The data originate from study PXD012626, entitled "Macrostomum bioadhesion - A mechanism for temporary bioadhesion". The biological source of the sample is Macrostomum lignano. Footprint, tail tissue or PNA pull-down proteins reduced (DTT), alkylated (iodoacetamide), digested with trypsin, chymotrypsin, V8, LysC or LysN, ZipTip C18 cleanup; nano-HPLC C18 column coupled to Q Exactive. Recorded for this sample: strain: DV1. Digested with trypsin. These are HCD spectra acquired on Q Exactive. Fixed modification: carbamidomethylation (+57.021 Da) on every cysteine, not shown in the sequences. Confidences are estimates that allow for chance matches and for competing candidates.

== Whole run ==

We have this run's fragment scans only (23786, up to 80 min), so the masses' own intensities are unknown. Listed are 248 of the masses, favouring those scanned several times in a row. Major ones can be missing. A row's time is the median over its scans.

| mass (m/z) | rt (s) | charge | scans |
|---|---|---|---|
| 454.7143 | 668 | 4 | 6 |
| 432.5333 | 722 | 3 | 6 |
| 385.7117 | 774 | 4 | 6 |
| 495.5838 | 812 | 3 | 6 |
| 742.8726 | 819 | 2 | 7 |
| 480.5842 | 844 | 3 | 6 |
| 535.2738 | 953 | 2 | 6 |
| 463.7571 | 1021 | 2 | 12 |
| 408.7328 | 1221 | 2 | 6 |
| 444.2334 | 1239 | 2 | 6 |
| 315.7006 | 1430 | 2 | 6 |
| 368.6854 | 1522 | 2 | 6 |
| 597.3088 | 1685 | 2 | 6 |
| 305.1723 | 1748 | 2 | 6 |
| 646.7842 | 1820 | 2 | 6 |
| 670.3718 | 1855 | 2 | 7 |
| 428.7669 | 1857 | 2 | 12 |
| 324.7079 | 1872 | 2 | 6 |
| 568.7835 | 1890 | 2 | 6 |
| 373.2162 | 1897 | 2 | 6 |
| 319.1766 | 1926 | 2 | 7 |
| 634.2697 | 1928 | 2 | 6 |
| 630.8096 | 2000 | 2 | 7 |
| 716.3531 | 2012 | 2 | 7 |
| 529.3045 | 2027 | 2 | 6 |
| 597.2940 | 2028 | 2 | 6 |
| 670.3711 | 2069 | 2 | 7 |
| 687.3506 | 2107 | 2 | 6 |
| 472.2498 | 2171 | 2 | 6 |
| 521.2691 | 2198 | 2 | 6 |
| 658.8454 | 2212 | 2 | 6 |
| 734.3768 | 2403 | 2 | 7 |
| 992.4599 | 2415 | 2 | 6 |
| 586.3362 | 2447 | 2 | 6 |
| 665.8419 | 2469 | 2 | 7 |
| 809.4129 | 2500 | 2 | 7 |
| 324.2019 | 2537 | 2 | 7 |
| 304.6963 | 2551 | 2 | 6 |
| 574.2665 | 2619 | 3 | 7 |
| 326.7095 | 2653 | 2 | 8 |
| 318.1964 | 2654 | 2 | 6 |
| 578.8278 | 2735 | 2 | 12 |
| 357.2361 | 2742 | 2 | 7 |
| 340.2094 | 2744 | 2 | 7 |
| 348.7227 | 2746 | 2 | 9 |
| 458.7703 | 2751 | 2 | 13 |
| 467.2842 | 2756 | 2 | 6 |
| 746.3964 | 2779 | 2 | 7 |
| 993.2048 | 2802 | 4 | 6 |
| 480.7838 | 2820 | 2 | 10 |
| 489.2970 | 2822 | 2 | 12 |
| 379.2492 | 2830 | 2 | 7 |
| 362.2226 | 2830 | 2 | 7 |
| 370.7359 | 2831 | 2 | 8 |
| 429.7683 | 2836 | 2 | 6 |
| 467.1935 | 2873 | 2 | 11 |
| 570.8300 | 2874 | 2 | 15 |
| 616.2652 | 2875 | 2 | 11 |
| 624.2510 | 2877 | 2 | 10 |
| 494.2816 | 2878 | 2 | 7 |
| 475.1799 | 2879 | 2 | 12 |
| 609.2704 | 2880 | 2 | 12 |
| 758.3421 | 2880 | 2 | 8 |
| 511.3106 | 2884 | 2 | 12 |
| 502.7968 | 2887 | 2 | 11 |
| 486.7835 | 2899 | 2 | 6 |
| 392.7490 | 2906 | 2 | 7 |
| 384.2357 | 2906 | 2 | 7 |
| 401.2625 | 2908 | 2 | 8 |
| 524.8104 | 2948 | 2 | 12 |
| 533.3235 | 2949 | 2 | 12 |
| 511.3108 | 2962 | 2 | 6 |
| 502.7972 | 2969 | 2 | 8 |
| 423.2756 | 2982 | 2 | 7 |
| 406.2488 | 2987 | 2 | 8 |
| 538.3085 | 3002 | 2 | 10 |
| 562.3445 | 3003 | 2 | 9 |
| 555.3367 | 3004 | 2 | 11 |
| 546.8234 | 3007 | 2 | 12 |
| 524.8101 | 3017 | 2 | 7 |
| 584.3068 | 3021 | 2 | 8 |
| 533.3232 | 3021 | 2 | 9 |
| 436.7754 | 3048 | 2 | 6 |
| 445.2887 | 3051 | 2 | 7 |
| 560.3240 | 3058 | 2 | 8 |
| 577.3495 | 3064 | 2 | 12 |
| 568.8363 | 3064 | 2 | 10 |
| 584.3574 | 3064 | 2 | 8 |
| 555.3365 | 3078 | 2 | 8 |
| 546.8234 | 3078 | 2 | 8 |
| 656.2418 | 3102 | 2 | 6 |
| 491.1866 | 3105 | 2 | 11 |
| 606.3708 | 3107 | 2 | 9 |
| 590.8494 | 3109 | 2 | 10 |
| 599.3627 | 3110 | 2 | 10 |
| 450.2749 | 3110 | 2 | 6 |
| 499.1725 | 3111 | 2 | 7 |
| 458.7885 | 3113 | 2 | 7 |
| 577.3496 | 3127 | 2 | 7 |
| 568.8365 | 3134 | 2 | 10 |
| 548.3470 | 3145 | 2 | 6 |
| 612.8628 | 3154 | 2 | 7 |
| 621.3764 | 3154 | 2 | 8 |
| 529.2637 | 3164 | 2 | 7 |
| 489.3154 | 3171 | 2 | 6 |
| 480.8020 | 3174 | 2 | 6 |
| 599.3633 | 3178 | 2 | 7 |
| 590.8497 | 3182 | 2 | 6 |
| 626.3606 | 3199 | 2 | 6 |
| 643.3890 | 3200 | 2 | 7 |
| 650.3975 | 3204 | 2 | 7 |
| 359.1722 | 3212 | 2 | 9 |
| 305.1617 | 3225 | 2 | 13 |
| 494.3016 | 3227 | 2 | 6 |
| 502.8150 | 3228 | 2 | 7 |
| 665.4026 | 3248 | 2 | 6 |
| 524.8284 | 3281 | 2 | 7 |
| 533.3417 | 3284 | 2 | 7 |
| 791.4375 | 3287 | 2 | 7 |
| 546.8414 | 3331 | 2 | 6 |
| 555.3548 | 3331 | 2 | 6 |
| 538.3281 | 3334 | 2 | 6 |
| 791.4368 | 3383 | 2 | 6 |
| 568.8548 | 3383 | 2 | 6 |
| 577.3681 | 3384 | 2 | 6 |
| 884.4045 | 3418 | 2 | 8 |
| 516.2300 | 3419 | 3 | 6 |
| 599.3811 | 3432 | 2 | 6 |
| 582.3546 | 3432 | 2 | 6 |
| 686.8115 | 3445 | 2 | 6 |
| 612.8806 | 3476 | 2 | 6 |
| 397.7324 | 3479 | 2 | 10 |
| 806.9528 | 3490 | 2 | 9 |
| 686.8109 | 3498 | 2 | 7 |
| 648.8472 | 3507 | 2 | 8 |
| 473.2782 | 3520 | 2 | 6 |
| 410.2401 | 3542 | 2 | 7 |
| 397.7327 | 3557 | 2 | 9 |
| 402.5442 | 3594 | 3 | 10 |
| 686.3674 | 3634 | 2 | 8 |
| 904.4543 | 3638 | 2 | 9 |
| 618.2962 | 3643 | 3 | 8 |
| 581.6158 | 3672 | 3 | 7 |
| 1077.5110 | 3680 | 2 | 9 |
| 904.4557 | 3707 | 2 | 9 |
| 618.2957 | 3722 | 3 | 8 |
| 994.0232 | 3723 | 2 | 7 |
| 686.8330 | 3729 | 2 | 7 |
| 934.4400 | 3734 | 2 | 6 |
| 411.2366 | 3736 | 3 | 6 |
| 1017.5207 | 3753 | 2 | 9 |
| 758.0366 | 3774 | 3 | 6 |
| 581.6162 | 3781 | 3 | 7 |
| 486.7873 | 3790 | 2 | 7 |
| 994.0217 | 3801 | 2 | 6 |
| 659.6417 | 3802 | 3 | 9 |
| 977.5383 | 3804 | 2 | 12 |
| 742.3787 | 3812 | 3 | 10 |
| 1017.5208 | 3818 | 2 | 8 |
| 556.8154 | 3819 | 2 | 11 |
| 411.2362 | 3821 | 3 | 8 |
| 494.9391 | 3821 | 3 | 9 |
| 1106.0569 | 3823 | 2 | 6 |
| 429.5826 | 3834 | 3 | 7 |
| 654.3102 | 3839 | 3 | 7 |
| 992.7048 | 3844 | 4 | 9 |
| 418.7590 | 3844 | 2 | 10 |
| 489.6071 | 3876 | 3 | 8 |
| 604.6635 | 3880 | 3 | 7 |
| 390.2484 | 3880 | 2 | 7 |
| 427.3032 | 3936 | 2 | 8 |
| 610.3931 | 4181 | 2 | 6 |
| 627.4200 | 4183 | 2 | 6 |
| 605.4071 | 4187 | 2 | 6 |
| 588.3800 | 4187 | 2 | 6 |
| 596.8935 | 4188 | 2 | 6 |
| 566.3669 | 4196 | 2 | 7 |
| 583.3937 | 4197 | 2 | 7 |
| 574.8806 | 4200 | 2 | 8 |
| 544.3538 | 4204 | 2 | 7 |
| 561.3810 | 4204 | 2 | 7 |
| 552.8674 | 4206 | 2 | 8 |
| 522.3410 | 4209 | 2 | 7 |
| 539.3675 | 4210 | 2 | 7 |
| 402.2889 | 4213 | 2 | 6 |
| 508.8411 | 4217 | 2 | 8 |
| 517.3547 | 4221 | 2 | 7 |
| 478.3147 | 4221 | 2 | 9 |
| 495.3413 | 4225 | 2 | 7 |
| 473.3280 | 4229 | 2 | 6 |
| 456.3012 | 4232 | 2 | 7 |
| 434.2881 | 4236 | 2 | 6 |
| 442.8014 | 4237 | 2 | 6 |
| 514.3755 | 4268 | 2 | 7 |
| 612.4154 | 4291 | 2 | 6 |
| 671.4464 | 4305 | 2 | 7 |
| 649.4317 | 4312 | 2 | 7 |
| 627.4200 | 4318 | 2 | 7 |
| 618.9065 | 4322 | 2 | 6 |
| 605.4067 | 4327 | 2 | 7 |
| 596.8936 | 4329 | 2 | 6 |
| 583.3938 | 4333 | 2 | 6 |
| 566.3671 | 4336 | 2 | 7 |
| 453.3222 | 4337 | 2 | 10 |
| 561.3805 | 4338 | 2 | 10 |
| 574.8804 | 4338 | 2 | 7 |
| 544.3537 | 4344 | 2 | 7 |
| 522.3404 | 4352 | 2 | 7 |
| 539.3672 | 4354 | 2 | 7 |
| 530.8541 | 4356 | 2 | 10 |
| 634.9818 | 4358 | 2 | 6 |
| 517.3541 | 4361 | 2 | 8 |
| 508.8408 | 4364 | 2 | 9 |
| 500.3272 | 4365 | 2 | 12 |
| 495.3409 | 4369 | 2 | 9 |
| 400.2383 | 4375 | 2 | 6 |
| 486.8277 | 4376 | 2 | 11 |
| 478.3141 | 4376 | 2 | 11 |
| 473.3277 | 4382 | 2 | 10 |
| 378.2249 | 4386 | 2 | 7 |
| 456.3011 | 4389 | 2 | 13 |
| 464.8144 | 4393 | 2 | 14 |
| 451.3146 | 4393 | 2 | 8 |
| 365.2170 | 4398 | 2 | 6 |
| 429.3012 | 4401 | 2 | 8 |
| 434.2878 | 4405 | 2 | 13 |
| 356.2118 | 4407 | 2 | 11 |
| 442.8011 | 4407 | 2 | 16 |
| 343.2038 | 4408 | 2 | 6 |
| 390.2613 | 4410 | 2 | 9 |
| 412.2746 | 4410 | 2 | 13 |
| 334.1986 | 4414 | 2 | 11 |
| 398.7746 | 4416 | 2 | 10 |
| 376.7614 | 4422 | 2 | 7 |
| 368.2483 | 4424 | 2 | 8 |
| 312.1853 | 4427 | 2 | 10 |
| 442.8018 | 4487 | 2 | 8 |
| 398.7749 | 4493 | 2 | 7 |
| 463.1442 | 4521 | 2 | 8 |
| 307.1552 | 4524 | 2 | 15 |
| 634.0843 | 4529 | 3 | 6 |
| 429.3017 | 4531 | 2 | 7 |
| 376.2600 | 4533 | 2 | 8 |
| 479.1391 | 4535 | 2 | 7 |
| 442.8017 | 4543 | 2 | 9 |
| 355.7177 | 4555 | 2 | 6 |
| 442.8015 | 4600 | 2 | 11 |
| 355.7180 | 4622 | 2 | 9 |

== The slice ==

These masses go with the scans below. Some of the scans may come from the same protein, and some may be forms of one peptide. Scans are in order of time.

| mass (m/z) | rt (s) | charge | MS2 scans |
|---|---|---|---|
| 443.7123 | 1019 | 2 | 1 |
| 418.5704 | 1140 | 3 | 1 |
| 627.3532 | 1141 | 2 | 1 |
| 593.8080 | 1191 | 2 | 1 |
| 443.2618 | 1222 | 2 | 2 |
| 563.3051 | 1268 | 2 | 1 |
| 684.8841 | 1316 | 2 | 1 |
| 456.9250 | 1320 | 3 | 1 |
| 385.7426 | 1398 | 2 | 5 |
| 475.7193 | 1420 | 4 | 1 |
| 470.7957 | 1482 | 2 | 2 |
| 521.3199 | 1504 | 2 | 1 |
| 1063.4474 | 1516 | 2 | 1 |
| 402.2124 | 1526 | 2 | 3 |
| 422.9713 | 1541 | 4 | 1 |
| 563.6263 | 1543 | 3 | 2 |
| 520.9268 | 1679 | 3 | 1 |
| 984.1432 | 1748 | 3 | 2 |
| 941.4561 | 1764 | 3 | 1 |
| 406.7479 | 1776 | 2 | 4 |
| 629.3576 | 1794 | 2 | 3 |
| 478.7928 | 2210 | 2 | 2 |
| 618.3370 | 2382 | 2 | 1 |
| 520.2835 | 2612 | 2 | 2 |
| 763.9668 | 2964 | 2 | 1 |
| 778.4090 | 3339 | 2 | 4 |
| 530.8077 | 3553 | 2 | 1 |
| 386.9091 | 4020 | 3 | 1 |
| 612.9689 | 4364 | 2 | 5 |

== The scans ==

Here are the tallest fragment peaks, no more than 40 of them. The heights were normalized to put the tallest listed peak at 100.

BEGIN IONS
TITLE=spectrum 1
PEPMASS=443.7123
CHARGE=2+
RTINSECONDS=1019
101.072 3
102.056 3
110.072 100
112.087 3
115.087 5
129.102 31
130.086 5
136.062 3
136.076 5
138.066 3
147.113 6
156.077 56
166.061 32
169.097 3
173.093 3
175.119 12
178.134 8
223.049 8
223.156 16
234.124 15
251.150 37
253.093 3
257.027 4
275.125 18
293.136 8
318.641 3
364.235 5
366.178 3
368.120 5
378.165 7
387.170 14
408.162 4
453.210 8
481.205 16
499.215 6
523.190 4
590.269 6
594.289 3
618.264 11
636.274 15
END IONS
Candidate sequences: {"IHLDDHH": "99%"}
Protein: Uncharacterized protein (BOX15_Mlig015166g3, A0A267FLE6)
Annotated peaks: {"110.072": "imm(H)", "138.066": "y(1)-H2O", "156.077": "y(1)", "223.156": "a(2)", "251.150": "b(2)", "253.093": "y(4)-H2O^2", "275.125": "y(2)-H2O", "293.136": "y(2)", "318.641": "y(5)^2", "364.235": "b(3)", "366.178": "b(6)^2", "368.120": "internal-DDH", "378.165": "y(6)-H2O^2", "387.170": "y(6)^2", "408.162": "y(3)", "481.205": "internal-HLDD", "523.190": "y(4)", "594.289": "b(5)", "618.264": "y(5)-H2O", "636.274": "y(5)"}

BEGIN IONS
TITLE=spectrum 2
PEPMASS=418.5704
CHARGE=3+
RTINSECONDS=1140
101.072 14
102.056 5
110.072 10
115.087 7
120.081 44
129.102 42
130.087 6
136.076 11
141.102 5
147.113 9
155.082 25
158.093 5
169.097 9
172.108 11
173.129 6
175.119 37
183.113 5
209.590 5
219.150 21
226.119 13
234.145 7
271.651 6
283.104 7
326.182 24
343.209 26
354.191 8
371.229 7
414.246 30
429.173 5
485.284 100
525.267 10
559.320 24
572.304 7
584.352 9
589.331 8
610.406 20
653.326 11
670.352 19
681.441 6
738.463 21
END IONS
Candidate sequences: {"KIEGNQVAAPAR": "99%"}
Protein: a variant or close relative of 60S acidic ribosomal protein P0 (A0A1I8IMU8)
Annotated peaks: {"101.072": "imm(Q)", "102.056": "imm(E)", "141.102": "internal-AP-CO", "158.093": "y(1)-NH3", "169.097": "internal-AP", "172.108": "y(3)^2", "175.119": "y(1)", "271.651": "b(5)^2", "326.182": "y(3)-NH3", "343.209": "y(3)", "371.229": "b(3)", "414.246": "y(4)", "429.173": "internal-EGNQ", "485.284": "y(5)", "525.267": "b(5)-NH3", "584.352": "y(6)", "653.326": "b(6)-NH3", "670.352": "b(6)"}

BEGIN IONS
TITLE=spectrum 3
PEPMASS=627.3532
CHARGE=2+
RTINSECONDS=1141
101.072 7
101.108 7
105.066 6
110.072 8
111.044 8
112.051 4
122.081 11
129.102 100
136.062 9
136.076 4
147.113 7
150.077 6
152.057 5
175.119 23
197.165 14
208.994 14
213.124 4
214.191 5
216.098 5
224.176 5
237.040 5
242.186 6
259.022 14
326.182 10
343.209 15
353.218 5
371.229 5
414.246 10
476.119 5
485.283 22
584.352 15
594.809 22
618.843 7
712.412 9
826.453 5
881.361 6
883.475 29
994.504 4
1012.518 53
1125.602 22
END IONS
Same neutral mass as scan 2, in a different charge state and at about the same time. Recurring here: that scan's b(3), y(1), y(3), y(4), y(5) and y(6).
Candidate sequences: {"KIEGNQVAAPAR": "99%"}
Protein: a variant or close relative of 60S acidic ribosomal protein P0 (A0A1I8IMU8)
Annotated peaks: {"101.072": "imm(Q)", "101.108": "a(1)", "175.119": "y(1)", "214.191": "a(2)", "224.176": "b(2)-H2O", "242.186": "b(2)", "326.182": "y(3)-NH3", "343.209": "y(3)", "353.218": "b(3)-H2O", "371.229": "b(3)", "414.246": "y(4)", "485.283": "y(5)", "584.352": "y(6)", "618.843": "precursor-NH3^2", "712.412": "y(7)", "826.453": "y(8)", "883.475": "y(9)", "994.504": "y(10)-H2O", "1012.518": "y(10)", "1125.602": "y(11)"}

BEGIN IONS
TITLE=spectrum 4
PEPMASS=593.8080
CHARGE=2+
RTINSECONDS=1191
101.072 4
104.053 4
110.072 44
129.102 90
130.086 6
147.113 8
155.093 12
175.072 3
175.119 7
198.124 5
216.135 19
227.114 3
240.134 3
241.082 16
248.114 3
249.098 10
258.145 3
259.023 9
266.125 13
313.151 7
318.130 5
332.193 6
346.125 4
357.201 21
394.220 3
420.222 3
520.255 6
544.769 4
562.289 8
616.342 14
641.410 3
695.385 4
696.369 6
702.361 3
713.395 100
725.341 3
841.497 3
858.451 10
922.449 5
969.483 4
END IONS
Candidate sequences: {"(ac)-TDSKPPVSGTR": "99%"}
Protein: C2H2-type domain-containing protein (BOX15_Mlig020568g2, A0A267GAR8)
Annotated peaks: {"175.119": "y(1)", "241.082": "b(2)-H2O", "318.130": "a(3)", "346.125": "b(3)", "357.201": "y(7)^2", "420.222": "y(4)", "616.342": "y(6)", "695.385": "y(7)-H2O", "696.369": "y(7)-NH3", "713.395": "y(7)", "841.497": "y(8)"}

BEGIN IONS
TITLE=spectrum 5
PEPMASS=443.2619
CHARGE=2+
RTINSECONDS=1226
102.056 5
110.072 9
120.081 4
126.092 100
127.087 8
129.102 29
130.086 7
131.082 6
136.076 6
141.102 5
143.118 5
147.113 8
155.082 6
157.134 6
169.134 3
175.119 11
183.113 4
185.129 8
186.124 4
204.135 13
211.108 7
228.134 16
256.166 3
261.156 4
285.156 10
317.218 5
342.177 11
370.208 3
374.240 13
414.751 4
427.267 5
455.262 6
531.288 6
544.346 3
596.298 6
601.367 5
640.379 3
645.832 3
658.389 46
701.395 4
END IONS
Candidate sequences: {"IAAVGGGVNK": "85%", "another sequence or form": "15%"}
Protein: HMG box domain-containing protein (BOX15_Mlig032939g1, A0A267G5C4)
Annotated peaks: {"129.102": "y(1)-H2O", "130.086": "y(1)-NH3", "147.113": "y(1)", "157.134": "a(2)", "185.129": "b(2)", "256.166": "b(3)", "261.156": "y(2)", "531.288": "y(6)", "701.395": "y(8)"}

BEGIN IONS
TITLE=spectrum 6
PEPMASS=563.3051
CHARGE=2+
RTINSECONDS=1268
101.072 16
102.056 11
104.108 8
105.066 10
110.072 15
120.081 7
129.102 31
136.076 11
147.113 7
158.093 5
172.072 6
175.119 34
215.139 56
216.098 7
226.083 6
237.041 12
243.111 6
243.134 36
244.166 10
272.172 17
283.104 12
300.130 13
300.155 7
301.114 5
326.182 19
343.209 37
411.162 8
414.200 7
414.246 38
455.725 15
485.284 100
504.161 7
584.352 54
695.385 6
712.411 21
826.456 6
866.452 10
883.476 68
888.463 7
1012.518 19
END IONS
Relative to scan 2, this peptide measures about 128.09 Da lighter. Shared peaks include that scan's y(1), y(3), y(4), y(5) and y(6). Moved by the same mass: that scan's b(3) to 243.134 (b(2) here).
Candidate sequences: {"IEGNQVAAPAR": "99%"}
Protein: a variant or close relative of 60S acidic ribosomal protein P0 (A0A1I8IMU8)
Annotated peaks: {"101.072": "imm(Q)", "102.056": "imm(E)", "158.093": "y(1)-NH3", "172.072": "internal-GN", "175.119": "y(1)", "215.139": "a(2)", "243.111": "internal-NQ", "243.134": "b(2)", "283.104": "internal-EGN-H2O", "300.130": "internal-GNQ", "300.155": "b(3)", "301.114": "internal-EGN", "326.182": "y(3)-NH3", "343.209": "y(3)", "414.200": "b(4)", "414.246": "y(4)", "485.284": "y(5)", "584.352": "y(6)", "695.385": "y(7)-NH3", "712.411": "y(7)", "826.456": "y(8)", "866.452": "y(9)-NH3", "883.476": "y(9)", "1012.518": "y(10)"}

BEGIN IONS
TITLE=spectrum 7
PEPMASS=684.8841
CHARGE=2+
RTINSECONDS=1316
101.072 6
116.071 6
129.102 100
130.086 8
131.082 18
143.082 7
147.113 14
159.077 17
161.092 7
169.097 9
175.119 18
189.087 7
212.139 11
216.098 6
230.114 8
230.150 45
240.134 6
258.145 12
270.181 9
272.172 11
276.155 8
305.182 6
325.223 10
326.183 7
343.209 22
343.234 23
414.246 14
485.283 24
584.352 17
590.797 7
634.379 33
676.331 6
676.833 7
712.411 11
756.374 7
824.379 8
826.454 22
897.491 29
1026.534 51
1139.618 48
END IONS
Candidate sequences: {"TKIEANQVAAPAR": "99%"}
Protein: 60S acidic ribosomal protein P0 (A0A1I8IMU8)
Annotated peaks: {"101.072": "imm(Q)", "143.082": "internal-AA", "169.097": "internal-AP", "175.119": "y(1)", "212.139": "b(2)-H2O", "230.150": "b(2)", "240.134": "internal-AAP", "325.223": "b(3)-H2O", "326.183": "y(3)-NH3", "343.209": "y(3)", "343.234": "b(3)", "414.246": "y(4)", "485.283": "y(5)", "584.352": "y(6)", "712.411": "y(7)", "826.454": "y(8)", "897.491": "y(9)", "1026.534": "y(10)", "1139.618": "y(11)"}

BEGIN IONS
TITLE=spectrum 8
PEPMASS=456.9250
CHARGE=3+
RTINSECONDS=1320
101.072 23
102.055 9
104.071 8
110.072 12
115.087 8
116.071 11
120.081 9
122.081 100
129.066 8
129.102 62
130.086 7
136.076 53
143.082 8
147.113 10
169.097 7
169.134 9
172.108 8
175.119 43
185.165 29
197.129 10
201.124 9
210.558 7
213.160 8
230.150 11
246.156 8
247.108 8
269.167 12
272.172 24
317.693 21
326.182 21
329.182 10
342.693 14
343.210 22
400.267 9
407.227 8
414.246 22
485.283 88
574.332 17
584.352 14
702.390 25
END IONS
The same neutral mass as scan 7, in a different charge state and at about the same time. Shared peaks include that scan's b(2), y(1), y(3), y(4), y(5) and y(6).
Candidate sequences: {"TKIEANQVAAPAR": "99%"}
Protein: 60S acidic ribosomal protein P0 (A0A1I8IMU8)
Annotated peaks: {"101.072": "imm(Q)", "102.055": "imm(E)", "172.108": "y(3)^2", "175.119": "y(1)", "230.150": "b(2)", "246.156": "y(2)", "326.182": "y(3)-NH3", "329.182": "b(6)^2", "343.210": "y(3)", "414.246": "y(4)", "485.283": "y(5)", "584.352": "y(6)"}

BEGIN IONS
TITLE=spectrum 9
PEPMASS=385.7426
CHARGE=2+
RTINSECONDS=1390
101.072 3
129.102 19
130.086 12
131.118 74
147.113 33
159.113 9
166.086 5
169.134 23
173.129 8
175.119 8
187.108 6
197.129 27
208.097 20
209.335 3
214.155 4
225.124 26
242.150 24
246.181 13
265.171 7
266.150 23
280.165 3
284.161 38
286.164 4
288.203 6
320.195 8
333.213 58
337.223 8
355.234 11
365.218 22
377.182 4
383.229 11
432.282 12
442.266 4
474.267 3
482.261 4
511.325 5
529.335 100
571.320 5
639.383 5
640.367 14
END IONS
Candidate sequences: {"IQPVSVK": "95%"}
Protein: 10 kDa heat shock protein, mitochondrial (BOX15_Mlig009160g1, A0A267GPG5)
Annotated peaks: {"101.072": "imm(Q)", "129.102": "y(1)-H2O", "130.086": "y(1)-NH3", "147.113": "y(1)", "159.113": "internal-VS-CO", "169.134": "internal-PV-CO", "187.108": "internal-VS", "197.129": "internal-PV", "214.155": "a(2)", "225.124": "b(2)-NH3", "242.150": "b(2)", "246.181": "y(2)", "265.171": "y(5)^2", "266.150": "internal-PVS-H2O", "284.161": "internal-PVS", "320.195": "y(6)-H2O^2", "333.213": "y(3)", "383.229": "internal-PVSV", "432.282": "y(4)", "511.325": "y(5)-H2O", "529.335": "y(5)", "639.383": "y(6)-H2O", "640.367": "y(6)-NH3"}

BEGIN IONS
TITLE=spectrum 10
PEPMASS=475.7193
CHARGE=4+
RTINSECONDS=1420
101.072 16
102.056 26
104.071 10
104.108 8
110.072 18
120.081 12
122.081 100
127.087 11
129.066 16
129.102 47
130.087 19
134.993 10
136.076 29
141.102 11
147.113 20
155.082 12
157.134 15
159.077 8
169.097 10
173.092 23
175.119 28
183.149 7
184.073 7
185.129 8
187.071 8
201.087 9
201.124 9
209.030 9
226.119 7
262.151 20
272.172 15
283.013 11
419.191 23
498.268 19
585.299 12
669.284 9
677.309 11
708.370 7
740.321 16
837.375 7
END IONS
Candidate sequences: no confident match

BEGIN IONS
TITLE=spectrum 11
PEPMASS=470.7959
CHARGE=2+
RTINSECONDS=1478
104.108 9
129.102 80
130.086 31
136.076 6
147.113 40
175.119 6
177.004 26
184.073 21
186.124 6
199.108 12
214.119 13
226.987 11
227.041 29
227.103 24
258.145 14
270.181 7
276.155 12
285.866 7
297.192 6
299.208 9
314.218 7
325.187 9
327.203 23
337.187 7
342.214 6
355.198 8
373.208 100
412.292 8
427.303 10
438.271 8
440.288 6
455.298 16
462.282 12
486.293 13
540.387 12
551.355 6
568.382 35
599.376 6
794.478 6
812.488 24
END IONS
Candidate sequences: {"KGGVLLPEK": "99%"}
Protein: 10 kDa heat shock protein, mitochondrial (BOX15_Mlig009160g1, A0A267GPG5)
Annotated peaks: {"129.102": "y(1)-H2O", "130.086": "y(1)-NH3", "147.113": "y(1)", "186.124": "b(2)", "199.108": "internal-PE-CO", "214.119": "internal-GGV", "227.103": "internal-PE", "258.145": "y(2)-H2O", "270.181": "internal-GVL", "276.155": "y(2)", "314.218": "a(4)", "325.187": "b(4)-NH3", "327.203": "internal-GGVL", "342.214": "b(4)", "355.198": "y(3)-H2O", "373.208": "y(3)", "427.303": "a(5)", "438.271": "b(5)-NH3", "455.298": "b(5)", "462.282": "precursor-NH3^2", "486.293": "y(4)", "540.387": "a(6)", "551.355": "b(6)-NH3", "568.382": "b(6)", "599.376": "y(5)", "794.478": "b(8)", "812.488": "y(8)"}

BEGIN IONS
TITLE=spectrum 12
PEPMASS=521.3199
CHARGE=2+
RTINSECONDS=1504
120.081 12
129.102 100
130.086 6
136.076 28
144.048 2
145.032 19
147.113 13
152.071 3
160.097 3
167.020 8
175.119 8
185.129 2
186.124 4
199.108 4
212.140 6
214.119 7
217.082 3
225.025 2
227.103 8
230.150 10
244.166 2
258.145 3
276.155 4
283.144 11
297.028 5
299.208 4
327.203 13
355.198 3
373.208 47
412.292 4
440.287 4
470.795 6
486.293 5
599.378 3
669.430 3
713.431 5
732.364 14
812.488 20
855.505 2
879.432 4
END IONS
Against scan 11, this peptide measures about 101.05 Da heavier. Shared peaks include scan 11's y(1), y(2), y(3), y(4), y(5) and y(8). Moved by the same mass: that scan's b(6) to 669.430 (b(7) here).
Candidate sequences: {"TKGGVLLPEK": "99%"}
Protein: 10 kDa heat shock protein, mitochondrial (BOX15_Mlig009160g1, A0A267GPG5)
Annotated peaks: {"129.102": "y(1)-H2O", "130.086": "y(1)-NH3", "147.113": "y(1)", "212.140": "b(2)-H2O", "214.119": "internal-GGV", "230.150": "b(2)", "258.145": "y(2)-H2O", "276.155": "y(2)", "327.203": "internal-GGVL", "355.198": "y(3)-H2O", "373.208": "y(3)", "470.795": "y(9)^2", "486.293": "y(4)", "599.378": "y(5)", "669.430": "b(7)", "812.488": "y(8)"}

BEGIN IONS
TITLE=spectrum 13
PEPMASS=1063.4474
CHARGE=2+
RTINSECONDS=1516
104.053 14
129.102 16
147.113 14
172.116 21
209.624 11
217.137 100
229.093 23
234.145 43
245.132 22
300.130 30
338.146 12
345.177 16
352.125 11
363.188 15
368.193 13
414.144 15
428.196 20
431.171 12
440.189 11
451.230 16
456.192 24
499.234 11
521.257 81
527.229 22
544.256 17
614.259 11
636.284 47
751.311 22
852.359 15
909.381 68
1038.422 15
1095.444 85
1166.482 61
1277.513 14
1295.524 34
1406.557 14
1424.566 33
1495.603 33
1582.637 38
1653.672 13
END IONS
Candidate sequences: {"MIGGNASAEEAGEGTDDGTESK": "99%"}
Protein: Translationally-controlled tumor protein homolog (A0A1I8J4X7)
Annotated peaks: {"104.053": "imm(M)", "129.102": "y(1)-H2O", "147.113": "y(1)", "217.137": "a(2)", "229.093": "internal-GGN", "234.145": "y(2)", "245.132": "b(2)", "300.130": "internal-GGNA", "345.177": "y(3)-H2O", "363.188": "y(3)", "456.192": "b(5)-NH3", "521.257": "y(5)", "527.229": "b(6)-NH3", "544.256": "b(6)", "614.259": "b(7)-NH3", "636.284": "y(6)", "751.311": "y(7)", "852.359": "y(8)", "909.381": "y(9)", "1038.422": "y(10)", "1095.444": "y(11)", "1166.482": "y(12)", "1277.513": "y(13)-H2O", "1295.524": "y(13)", "1406.557": "y(14)-H2O", "1424.566": "y(14)", "1495.603": "y(15)", "1582.637": "y(16)", "1653.672": "y(17)"}

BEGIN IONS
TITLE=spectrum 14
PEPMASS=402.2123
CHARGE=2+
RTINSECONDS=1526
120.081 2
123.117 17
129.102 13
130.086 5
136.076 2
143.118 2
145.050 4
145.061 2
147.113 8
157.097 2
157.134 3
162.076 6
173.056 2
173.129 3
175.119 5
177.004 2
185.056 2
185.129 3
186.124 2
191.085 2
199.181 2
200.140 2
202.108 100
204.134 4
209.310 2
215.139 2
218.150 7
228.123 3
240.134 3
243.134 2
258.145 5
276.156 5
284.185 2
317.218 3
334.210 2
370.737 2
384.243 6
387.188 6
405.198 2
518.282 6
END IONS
Candidate sequences: {"DGLIEEK": "99%"}
Protein: Translationally-controlled tumor protein homolog (A0A1I8J4X7)
Annotated peaks: {"129.102": "y(1)-H2O", "130.086": "y(1)-NH3", "145.061": "a(2)", "147.113": "y(1)", "173.056": "b(2)", "258.145": "a(3)", "276.156": "y(2)", "387.188": "y(3)-H2O", "405.198": "y(3)", "518.282": "y(4)"}

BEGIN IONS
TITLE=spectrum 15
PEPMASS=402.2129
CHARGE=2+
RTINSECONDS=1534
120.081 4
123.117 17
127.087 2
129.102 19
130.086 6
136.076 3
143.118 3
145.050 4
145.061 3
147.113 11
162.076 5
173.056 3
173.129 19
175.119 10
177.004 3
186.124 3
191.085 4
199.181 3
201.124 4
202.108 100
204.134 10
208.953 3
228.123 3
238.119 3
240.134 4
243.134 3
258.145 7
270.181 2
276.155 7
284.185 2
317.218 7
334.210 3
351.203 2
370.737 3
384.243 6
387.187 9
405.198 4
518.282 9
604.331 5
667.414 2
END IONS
The same precursor as scan 14 and at about the same time. The peaks in common include scan 14's b(2), y(1), y(2), y(3) and y(4).
Candidate sequences: {"DGLIEEK": "99%"}
Protein: Translationally-controlled tumor protein homolog (A0A1I8J4X7)
Annotated peaks: {"129.102": "y(1)-H2O", "130.086": "y(1)-NH3", "145.061": "a(2)", "147.113": "y(1)", "173.056": "b(2)", "258.145": "a(3)", "276.155": "y(2)", "387.187": "y(3)-H2O", "405.198": "y(3)", "518.282": "y(4)"}

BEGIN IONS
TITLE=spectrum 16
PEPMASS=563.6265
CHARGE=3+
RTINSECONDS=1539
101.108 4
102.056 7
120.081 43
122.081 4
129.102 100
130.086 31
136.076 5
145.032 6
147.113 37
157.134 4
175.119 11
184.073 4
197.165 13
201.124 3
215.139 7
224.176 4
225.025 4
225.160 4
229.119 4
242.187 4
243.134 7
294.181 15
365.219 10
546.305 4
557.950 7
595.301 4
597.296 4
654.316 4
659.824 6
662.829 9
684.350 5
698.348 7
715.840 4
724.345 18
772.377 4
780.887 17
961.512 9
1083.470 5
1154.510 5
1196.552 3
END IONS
Candidate sequences: {"KLEENNPDRVEAFK": "99%"}
Protein: Translationally-controlled tumor protein homolog (A0A1I8J4X7)
Annotated peaks: {"101.108": "a(1)", "102.056": "imm(E)", "120.081": "imm(F)", "129.102": "y(1)-H2O", "130.086": "y(1)-NH3", "147.113": "y(1)", "201.124": "internal-VE-CO", "215.139": "internal-LE-CO", "224.176": "b(2)-H2O", "225.160": "b(2)-NH3", "229.119": "internal-VE", "242.187": "b(2)", "243.134": "internal-LE", "294.181": "y(2)", "365.219": "y(3)", "557.950": "precursor-NH3^3", "595.301": "y(10)^2", "597.296": "internal-PDRVE", "654.316": "b(11)-NH3^2", "659.824": "y(11)^2", "662.829": "b(11)^2", "698.348": "b(12)^2", "724.345": "y(12)^2", "772.377": "y(13)-NH3^2", "780.887": "y(13)^2", "961.512": "y(8)"}

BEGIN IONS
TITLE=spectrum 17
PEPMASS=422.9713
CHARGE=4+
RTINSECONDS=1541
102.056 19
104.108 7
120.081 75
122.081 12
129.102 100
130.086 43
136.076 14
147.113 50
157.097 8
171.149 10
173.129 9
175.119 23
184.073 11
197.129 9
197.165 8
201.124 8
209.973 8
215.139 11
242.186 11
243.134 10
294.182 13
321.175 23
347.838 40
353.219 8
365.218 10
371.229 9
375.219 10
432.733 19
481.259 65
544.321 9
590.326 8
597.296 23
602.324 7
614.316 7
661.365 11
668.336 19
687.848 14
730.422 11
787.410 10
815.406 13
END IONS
The same neutral mass as scan 16, in a different charge state and at about the same time. Shared peaks include that scan's b(2), y(1), y(2) and y(3).
Candidate sequences: {"KLEENNPDRVEAFK": "99%"}
Protein: Translationally-controlled tumor protein homolog (A0A1I8J4X7)
Annotated peaks: {"102.056": "imm(E)", "120.081": "imm(F)", "129.102": "y(1)-H2O", "130.086": "y(1)-NH3", "147.113": "y(1)", "215.139": "internal-LE-CO", "242.186": "b(2)", "243.134": "internal-LE", "294.182": "y(2)", "321.175": "y(8)^3", "353.219": "b(3)-H2O", "365.218": "y(3)", "371.229": "b(3)", "375.219": "y(6)^2", "432.733": "y(7)^2", "481.259": "y(8)^2", "597.296": "internal-PDRVE", "614.316": "b(5)", "668.336": "internal-PDRVEA"}

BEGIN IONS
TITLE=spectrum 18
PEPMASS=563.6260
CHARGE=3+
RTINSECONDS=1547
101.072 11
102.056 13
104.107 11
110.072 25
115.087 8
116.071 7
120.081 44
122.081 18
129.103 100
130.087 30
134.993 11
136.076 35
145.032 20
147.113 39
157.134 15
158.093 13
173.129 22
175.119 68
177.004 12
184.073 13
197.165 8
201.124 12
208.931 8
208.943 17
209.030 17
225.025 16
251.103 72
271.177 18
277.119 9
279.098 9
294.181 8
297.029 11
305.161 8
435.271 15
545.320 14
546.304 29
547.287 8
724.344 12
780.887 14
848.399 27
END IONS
The same precursor as scan 16 and at about the same time. Shared peaks include that scan's y(1), y(2), y(12)^2 and y(13)^2.
Candidate sequences: {"KLEENNPDRVEAFK": "90%"}
Protein: Translationally-controlled tumor protein homolog (A0A1I8J4X7)
Annotated peaks: {"102.056": "imm(E)", "120.081": "imm(F)", "129.103": "y(1)-H2O", "130.087": "y(1)-NH3", "147.113": "y(1)", "294.181": "y(2)", "724.344": "y(12)^2", "780.887": "y(13)^2"}

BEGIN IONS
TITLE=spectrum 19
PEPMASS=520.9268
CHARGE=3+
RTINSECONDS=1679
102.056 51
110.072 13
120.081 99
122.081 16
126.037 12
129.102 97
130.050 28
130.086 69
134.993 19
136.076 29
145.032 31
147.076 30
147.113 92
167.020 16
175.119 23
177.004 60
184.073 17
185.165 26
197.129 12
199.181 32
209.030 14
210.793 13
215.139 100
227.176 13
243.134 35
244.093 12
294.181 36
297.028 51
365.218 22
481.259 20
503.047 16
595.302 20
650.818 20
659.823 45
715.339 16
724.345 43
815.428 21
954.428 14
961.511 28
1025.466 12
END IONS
Relative to scan 17, this peptide measures about 128.10 Da lighter. Shared peaks include scan 17's y(1), y(2), y(3) and y(8)^2. Moved by the same mass: that scan's b(3) to 243.134 (b(2) here).
Candidate sequences: {"LEENNPDRVEAFK": "99%"}
Protein: Translationally-controlled tumor protein homolog (A0A1I8J4X7)
Annotated peaks: {"102.056": "imm(E)", "120.081": "imm(F)", "129.102": "y(1)-H2O", "130.086": "y(1)-NH3", "147.113": "y(1)", "215.139": "a(2)", "243.134": "b(2)", "244.093": "internal-EN", "294.181": "y(2)", "365.218": "y(3)", "481.259": "y(8)^2", "595.302": "y(10)^2", "650.818": "y(11)-H2O^2", "659.823": "y(11)^2", "715.339": "y(12)-H2O^2", "724.345": "y(12)^2", "961.511": "y(8)"}

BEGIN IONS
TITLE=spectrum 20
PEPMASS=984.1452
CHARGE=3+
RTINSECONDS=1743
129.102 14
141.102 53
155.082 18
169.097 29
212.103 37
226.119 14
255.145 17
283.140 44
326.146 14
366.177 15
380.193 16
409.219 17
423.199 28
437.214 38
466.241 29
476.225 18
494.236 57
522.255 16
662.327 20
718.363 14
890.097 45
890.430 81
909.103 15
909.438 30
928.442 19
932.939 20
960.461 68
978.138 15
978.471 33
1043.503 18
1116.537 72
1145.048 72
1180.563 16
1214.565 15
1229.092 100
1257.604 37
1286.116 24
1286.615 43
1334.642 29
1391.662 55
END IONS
Candidate sequences: {"APGGPGGPAGPGGRPGGPGPSTGGGPGGGGPGGFGRQ": "90%"}
Protein: 40S ribosomal protein S26 (BOX15_Mlig020824g1, A0A267E2C9)
Annotated peaks: {"141.102": "a(2)", "155.082": "internal-PG", "169.097": "b(2)", "212.103": "internal-PGG", "226.119": "b(3)", "255.145": "a(4)", "283.140": "b(4)", "326.146": "internal-PGGGG", "366.177": "internal-PGGPG", "380.193": "b(5)", "409.219": "a(6)", "423.199": "internal-PGGPGG", "437.214": "b(6)", "466.241": "a(7)", "476.225": "b(7)-H2O", "494.236": "b(7)", "522.255": "y(12)^2", "662.327": "b(9)", "718.363": "y(7)", "909.103": "y(34)^3", "909.438": "y(34)^3 iso1", "932.939": "y(23)^2", "960.461": "y(36)^3", "978.138": "precursor-H2O^3", "978.471": "precursor-NH3^3", "1043.503": "y(12)", "1116.537": "y(27)^2", "1145.048": "y(28)^2", "1180.563": "y(29)^2", "1214.565": "y(15)", "1229.092": "y(30)^2", "1257.604": "y(31)^2", "1286.116": "y(32)^2", "1286.615": "y(32)^2 iso1", "1334.642": "y(33)^2", "1391.662": "y(35)^2"}

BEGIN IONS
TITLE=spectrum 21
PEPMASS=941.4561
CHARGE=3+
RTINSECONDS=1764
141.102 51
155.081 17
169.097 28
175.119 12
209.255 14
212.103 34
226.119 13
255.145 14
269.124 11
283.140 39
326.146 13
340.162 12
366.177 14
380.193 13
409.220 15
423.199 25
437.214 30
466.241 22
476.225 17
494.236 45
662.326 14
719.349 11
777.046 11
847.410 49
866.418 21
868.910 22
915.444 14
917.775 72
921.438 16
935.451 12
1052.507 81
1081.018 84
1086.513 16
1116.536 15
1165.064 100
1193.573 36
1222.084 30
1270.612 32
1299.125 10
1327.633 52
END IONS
Relative to scan 20, the neutral mass is about 128.07 Da lighter. Shared peaks include scan 20's b(2), b(3), b(4), b(5), b(6), b(7) and b(9). Shifted by that mass, divided by the ion's charge: that scan's y(12) to 915.444 (y(11) here), y(15) to 1086.513 (y(14) here), y(27)^2 to 1052.507 (y(26)^2 here), y(28)^2 to 1081.018 (y(27)^2 here), y(29)^2 to 1116.536 (y(28)^2 here).
Candidate sequences: {"APGGPGGPAGPGGRPGGPGPSTGGGPGGGGPGGFGR": "90%"}
Protein: 40S ribosomal protein S26 (BOX15_Mlig020824g1, A0A267E2C9)
Annotated peaks: {"141.102": "a(2)", "155.081": "internal-PG", "169.097": "b(2)", "175.119": "y(1)", "212.103": "internal-PGG", "226.119": "b(3)", "255.145": "a(4)", "269.124": "internal-GGPG", "283.140": "b(4)", "326.146": "internal-PGGGG", "366.177": "internal-PGGPG", "380.193": "b(5)", "409.220": "a(6)", "423.199": "internal-PGGPGG", "437.214": "b(6)", "466.241": "a(7)", "476.225": "b(7)-H2O", "494.236": "b(7)", "662.326": "b(9)", "719.349": "b(10)", "866.418": "y(33)^3", "915.444": "y(11)", "917.775": "y(35)^3", "935.451": "precursor-H2O^3", "1052.507": "y(26)^2", "1081.018": "y(27)^2", "1086.513": "y(14)", "1116.536": "y(28)^2", "1165.064": "y(29)^2", "1193.573": "y(30)^2", "1222.084": "y(31)^2", "1270.612": "y(32)^2", "1299.125": "y(33)^2", "1327.633": "y(34)^2"}

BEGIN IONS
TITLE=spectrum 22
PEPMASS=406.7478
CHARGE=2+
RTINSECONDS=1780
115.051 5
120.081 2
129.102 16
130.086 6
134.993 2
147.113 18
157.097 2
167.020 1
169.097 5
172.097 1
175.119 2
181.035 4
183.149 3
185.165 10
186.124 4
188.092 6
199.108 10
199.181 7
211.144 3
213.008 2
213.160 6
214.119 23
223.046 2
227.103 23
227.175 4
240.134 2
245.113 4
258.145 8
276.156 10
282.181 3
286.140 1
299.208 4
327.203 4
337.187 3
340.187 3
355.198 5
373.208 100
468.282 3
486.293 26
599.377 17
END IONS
Against scan 11, this peptide measures about 128.10 Da lighter. Recurring here: scan 11's y(1), y(2), y(3), y(4) and y(5). Shifted by that mass: that scan's b(4) to 214.119 (b(3) here), b(5) to 327.203 (b(4) here).
Candidate sequences: {"GGVLLPEK": "99%"}
Protein: 10 kDa heat shock protein, mitochondrial (BOX15_Mlig009160g1, A0A267GPG5)
Annotated peaks: {"115.051": "b(2)", "129.102": "y(1)-H2O", "130.086": "y(1)-NH3", "147.113": "y(1)", "157.097": "internal-GV", "183.149": "internal-LP-CO", "185.165": "internal-VL-CO", "186.124": "a(3)", "199.108": "internal-PE-CO", "199.181": "internal-LL-CO", "211.144": "internal-LP", "213.160": "internal-VL", "214.119": "b(3)", "227.103": "internal-PE", "227.175": "internal-LL", "258.145": "y(2)-H2O", "276.156": "y(2)", "299.208": "a(4)", "327.203": "b(4)", "340.187": "internal-LPE", "355.198": "y(3)-H2O", "373.208": "y(3)", "468.282": "y(4)-H2O", "486.293": "y(4)", "599.377": "y(5)"}

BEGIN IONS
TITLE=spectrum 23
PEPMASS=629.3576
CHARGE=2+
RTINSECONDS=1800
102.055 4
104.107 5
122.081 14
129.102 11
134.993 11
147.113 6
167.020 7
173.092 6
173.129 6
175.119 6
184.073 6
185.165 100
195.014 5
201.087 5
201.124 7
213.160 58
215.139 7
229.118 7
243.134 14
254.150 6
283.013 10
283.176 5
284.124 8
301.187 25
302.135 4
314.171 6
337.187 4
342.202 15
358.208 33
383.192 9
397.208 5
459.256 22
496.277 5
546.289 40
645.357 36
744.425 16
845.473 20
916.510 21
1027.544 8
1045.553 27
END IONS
Candidate sequences: {"VLEATVVSTGPGK": "99%"}
Protein: 10 kDa heat shock protein, mitochondrial (BOX15_Mlig009160g1, A0A267GPG5)
Annotated peaks: {"102.055": "imm(E)", "129.102": "y(1)-H2O", "147.113": "y(1)", "173.092": "internal-AT", "173.129": "internal-TV-CO", "185.165": "a(2)", "201.087": "internal-EA", "201.124": "internal-TV", "213.160": "b(2)", "215.139": "internal-LE-CO", "243.134": "internal-LE", "283.176": "y(3)-H2O", "284.124": "internal-EAT-H2O", "301.187": "y(3)", "302.135": "internal-EAT", "314.171": "internal-LEA", "342.202": "b(3)", "358.208": "y(4)", "459.256": "y(5)", "496.277": "b(5)-H2O", "546.289": "y(6)", "645.357": "y(7)", "744.425": "y(8)", "845.473": "y(9)", "916.510": "y(10)", "1027.544": "y(11)-H2O", "1045.553": "y(11)"}

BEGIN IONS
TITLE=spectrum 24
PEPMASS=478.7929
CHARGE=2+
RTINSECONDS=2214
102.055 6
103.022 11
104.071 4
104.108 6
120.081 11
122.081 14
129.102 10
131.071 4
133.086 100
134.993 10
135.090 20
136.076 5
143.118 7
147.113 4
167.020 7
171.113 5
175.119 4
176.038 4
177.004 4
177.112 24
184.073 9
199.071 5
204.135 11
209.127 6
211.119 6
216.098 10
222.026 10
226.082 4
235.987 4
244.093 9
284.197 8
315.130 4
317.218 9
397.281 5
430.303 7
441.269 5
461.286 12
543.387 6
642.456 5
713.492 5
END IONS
Candidate sequences: {"NEAVILIGK": "99%"}
Protein: 60S acidic ribosomal protein P0 (A0A1I8IMU8)
Annotated peaks: {"102.055": "imm(E)", "129.102": "y(1)-H2O", "147.113": "y(1)", "204.135": "y(2)", "216.098": "a(2)", "226.082": "b(2)-H2O", "244.093": "b(2)", "315.130": "b(3)", "317.218": "y(3)", "430.303": "y(4)", "543.387": "y(5)", "642.456": "y(6)", "713.492": "y(7)"}

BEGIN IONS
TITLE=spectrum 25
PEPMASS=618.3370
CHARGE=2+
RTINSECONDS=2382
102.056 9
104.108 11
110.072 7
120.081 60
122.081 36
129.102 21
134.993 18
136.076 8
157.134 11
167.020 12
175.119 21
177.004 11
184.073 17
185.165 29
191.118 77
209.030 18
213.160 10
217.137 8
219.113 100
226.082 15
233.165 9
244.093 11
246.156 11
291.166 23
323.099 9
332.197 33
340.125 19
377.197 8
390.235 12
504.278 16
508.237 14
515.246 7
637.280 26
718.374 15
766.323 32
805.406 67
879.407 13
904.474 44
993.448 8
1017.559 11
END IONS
Candidate sequences: {"AFIVSVDNVGSK": "99%"}
Protein: 60S acidic ribosomal protein P0 (A0A1I8IMU8)
Annotated peaks: {"120.081": "imm(F)", "129.102": "y(1)-H2O", "185.165": "internal-IV-CO", "191.118": "a(2)", "213.160": "internal-IV", "219.113": "b(2)", "291.166": "y(3)", "332.197": "b(3)", "390.235": "y(4)", "504.278": "y(5)", "718.374": "y(7)", "805.406": "y(8)", "904.474": "y(9)", "1017.559": "y(10)"}

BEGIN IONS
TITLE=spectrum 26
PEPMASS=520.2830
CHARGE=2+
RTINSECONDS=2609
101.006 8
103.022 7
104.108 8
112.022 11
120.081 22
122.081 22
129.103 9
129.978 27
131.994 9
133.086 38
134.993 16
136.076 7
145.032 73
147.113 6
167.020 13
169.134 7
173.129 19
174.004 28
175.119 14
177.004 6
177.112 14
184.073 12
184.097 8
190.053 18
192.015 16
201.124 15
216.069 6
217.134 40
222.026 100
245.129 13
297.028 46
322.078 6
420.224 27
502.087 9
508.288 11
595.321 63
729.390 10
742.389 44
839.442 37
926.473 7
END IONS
Candidate sequences: {"ISPFSYGLR": "99%"}
Protein: 60S acidic ribosomal protein P0 (A0A1I8IMU8)
Annotated peaks: {"120.081": "imm(F)", "136.076": "imm(Y)", "173.129": "a(2)", "175.119": "y(1)", "201.124": "b(2)", "420.224": "y(7)^2", "508.288": "y(4)", "595.321": "y(5)", "742.389": "y(6)", "839.442": "y(7)", "926.473": "y(8)"}

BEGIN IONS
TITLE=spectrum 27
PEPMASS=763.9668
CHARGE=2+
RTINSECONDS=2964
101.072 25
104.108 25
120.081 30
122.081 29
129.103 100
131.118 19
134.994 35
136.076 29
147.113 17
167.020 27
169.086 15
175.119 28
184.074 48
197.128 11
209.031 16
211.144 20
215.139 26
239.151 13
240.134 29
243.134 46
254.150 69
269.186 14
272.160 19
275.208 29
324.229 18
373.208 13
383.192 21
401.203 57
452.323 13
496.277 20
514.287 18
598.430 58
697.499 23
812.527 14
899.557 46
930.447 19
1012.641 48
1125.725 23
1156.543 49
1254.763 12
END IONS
Candidate sequences: {"GTIEILSDVPLIKK picked at isotope +1": "99%"}
Protein: 60S acidic ribosomal protein P0 (A0A1I8IMU8)
Annotated peaks: {"129.103": "y(1)-H2O", "147.113": "y(1)", "197.128": "internal-VP", "211.144": "internal-PL", "215.139": "internal-TI", "243.134": "internal-IE", "254.150": "b(3)-H2O", "272.160": "b(3)", "275.208": "y(2)", "324.229": "internal-PLI", "373.208": "a(4)", "383.192": "b(4)-H2O", "401.203": "b(4)", "452.323": "internal-PLIK", "496.277": "b(5)-H2O", "514.287": "b(5)", "598.430": "y(5)", "697.499": "y(6)", "812.527": "y(7)", "899.557": "y(8)", "1012.641": "y(9)", "1125.725": "y(10)", "1254.763": "y(11)"}

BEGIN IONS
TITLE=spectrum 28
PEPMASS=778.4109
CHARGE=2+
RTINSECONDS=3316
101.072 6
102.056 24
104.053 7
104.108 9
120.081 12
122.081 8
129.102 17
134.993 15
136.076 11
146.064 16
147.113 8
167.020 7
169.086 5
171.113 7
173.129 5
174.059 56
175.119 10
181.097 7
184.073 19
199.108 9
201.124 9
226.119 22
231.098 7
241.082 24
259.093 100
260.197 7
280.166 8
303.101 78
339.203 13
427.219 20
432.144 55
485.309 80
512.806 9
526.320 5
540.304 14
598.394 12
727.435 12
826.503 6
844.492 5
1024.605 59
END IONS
Candidate sequences: unidentified

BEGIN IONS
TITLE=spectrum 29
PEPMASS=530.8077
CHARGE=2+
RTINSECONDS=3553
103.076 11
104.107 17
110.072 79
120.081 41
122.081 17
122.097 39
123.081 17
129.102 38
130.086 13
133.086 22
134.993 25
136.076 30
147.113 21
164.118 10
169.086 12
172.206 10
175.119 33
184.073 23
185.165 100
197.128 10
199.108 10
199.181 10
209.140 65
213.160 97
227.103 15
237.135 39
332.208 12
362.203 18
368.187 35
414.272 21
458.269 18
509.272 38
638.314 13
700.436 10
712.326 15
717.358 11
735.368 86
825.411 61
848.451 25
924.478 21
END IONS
Candidate sequences: {"VLLPEFGGTK": "99%"}
Protein: 10 kDa heat shock protein, mitochondrial (BOX15_Mlig009160g1, A0A267GPG5)
Annotated peaks: {"120.081": "imm(F)", "129.102": "y(1)-H2O", "130.086": "y(1)-NH3", "147.113": "y(1)", "185.165": "a(2)", "199.108": "internal-PE-CO", "213.160": "b(2)", "227.103": "internal-PE", "362.203": "y(4)", "368.187": "y(7)^2", "509.272": "y(5)", "638.314": "y(6)", "717.358": "y(7)-H2O", "735.368": "y(7)", "848.451": "y(8)"}

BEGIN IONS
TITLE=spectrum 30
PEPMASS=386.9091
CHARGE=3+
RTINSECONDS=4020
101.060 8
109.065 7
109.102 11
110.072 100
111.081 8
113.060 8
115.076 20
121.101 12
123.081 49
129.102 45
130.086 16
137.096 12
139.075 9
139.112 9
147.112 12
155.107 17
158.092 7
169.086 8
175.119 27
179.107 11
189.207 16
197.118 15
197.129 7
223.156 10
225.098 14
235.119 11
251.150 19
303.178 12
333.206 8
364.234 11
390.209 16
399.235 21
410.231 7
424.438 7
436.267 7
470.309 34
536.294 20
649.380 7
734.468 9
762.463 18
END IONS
Candidate sequences: {"RLEHLLHLK": "99%"}
Protein: Calponin-homology (CH) domain-containing protein (A0A1I8GCD9)
Annotated peaks: {"110.072": "imm(H)", "129.102": "y(1)-H2O", "130.086": "y(1)-NH3", "147.112": "y(1)", "364.234": "internal-HLL", "399.235": "b(3)", "536.294": "b(4)", "649.380": "b(5)", "734.468": "a(6)", "762.463": "b(6)"}

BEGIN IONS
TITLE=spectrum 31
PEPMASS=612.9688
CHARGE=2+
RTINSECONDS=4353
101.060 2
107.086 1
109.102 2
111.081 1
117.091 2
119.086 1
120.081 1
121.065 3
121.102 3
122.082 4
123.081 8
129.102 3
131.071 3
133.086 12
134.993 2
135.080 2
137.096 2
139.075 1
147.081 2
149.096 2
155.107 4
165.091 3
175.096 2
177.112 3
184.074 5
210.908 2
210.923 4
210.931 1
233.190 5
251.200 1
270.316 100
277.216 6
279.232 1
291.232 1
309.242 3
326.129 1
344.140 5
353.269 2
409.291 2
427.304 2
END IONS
Candidate sequences: no peptide assigned

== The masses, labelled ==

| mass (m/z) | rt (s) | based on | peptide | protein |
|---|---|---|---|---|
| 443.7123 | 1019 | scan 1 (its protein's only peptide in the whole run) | IHLDDHH | Uncharacterized protein (A0A267FLE6) (rests on one peptide) |
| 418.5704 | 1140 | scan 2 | KIEGNQVAAPAR | a variant or close relative of 60S acidic ribosomal protein P0 (A0A1I8IMU8) |
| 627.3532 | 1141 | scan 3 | KIEGNQVAAPAR | a variant or close relative of 60S acidic ribosomal protein P0 (A0A1I8IMU8) |
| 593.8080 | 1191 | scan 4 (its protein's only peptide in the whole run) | (ac)-TDSKPPVSGTR | C2H2-type domain-containing protein (A0A267GAR8) (rests on one peptide) |
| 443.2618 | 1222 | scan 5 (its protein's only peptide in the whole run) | IAAVGGGVNK | HMG box domain-containing protein (A0A267G5C4) (rests on one peptide) |
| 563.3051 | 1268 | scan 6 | IEGNQVAAPAR | a variant or close relative of 60S acidic ribosomal protein P0 (A0A1I8IMU8) |
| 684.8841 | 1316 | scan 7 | TKIEANQVAAPAR | 60S acidic ribosomal protein P0 (A0A1I8IMU8) |
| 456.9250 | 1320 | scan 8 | TKIEANQVAAPAR | 60S acidic ribosomal protein P0 (A0A1I8IMU8) |
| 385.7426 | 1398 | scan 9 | IQPVSVK | 10 kDa heat shock protein, mitochondrial (A0A267GPG5) |
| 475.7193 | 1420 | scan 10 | unknown | - |
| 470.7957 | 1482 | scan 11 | KGGVLLPEK | 10 kDa heat shock protein, mitochondrial (A0A267GPG5) |
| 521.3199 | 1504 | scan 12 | TKGGVLLPEK | 10 kDa heat shock protein, mitochondrial (A0A267GPG5) |
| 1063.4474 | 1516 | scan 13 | MIGGNASAEEAGEGTDDGTESK | Translationally-controlled tumor protein homolog (A0A1I8J4X7) |
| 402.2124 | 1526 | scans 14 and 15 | DGLIEEK | Translationally-controlled tumor protein homolog (A0A1I8J4X7) |
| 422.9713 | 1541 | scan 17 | KLEENNPDRVEAFK | Translationally-controlled tumor protein homolog (A0A1I8J4X7) |
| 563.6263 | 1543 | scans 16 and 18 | KLEENNPDRVEAFK | Translationally-controlled tumor protein homolog (A0A1I8J4X7) |
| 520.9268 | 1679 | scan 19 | LEENNPDRVEAFK | Translationally-controlled tumor protein homolog (A0A1I8J4X7) |
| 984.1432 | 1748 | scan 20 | APGGPGGPAGPGGRPGGPGPSTGGGPGGGGPGGFGRQ | 40S ribosomal protein S26 (A0A267E2C9) |
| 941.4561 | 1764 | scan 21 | APGGPGGPAGPGGRPGGPGPSTGGGPGGGGPGGFGR | 40S ribosomal protein S26 (A0A267E2C9) |
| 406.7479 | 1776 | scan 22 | GGVLLPEK | 10 kDa heat shock protein, mitochondrial (A0A267GPG5) |
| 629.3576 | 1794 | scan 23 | VLEATVVSTGPGK | 10 kDa heat shock protein, mitochondrial (A0A267GPG5) |
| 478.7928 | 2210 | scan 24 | NEAVILIGK | 60S acidic ribosomal protein P0 (A0A1I8IMU8) |
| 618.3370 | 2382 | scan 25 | AFIVSVDNVGSK | 60S acidic ribosomal protein P0 (A0A1I8IMU8) |
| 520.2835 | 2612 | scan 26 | ISPFSYGLR | 60S acidic ribosomal protein P0 (A0A1I8IMU8) |
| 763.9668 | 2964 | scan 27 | GTIEILSDVPLIKK picked at isotope +1 | 60S acidic ribosomal protein P0 (A0A1I8IMU8) |
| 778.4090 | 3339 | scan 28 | unknown | - |
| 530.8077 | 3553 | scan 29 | VLLPEFGGTK | 10 kDa heat shock protein, mitochondrial (A0A267GPG5) |
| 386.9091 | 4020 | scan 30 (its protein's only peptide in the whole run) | RLEHLLHLK | Calponin-homology (CH) domain-containing protein (A0A1I8GCD9) (rests on one peptide) |
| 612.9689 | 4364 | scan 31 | likely an ethoxylated polymer, one of a series with steps of C2H4O | - |

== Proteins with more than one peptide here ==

- Scans 2, 3, 6, 7, 8, 24, 25, 26 and 27: 7 peptides of 60S acidic ribosomal protein P0 (A0A1I8IMU8) or of its close relatives.
- Scans 9, 11, 12, 22, 23 and 29: 6 peptides of 10 kDa heat shock protein, mitochondrial (BOX15_Mlig009160g1, A0A267GPG5). These scans cover residues 35-44, 49-61, 68-74 and 79-88 of its 110 residues.
- Scans 13, 14, 15, 16, 17, 18 and 19: 4 peptides of Translationally-controlled tumor protein homolog (A0A1I8J4X7). These scans cover residues 45-66, 99-112 and 163-169 of its 204 residues.
- Scans 20 and 21: 2 peptides of 40S ribosomal protein S26 (BOX15_Mlig020824g1, A0A267E2C9). These scans cover residues 114-150 of its 150 residues.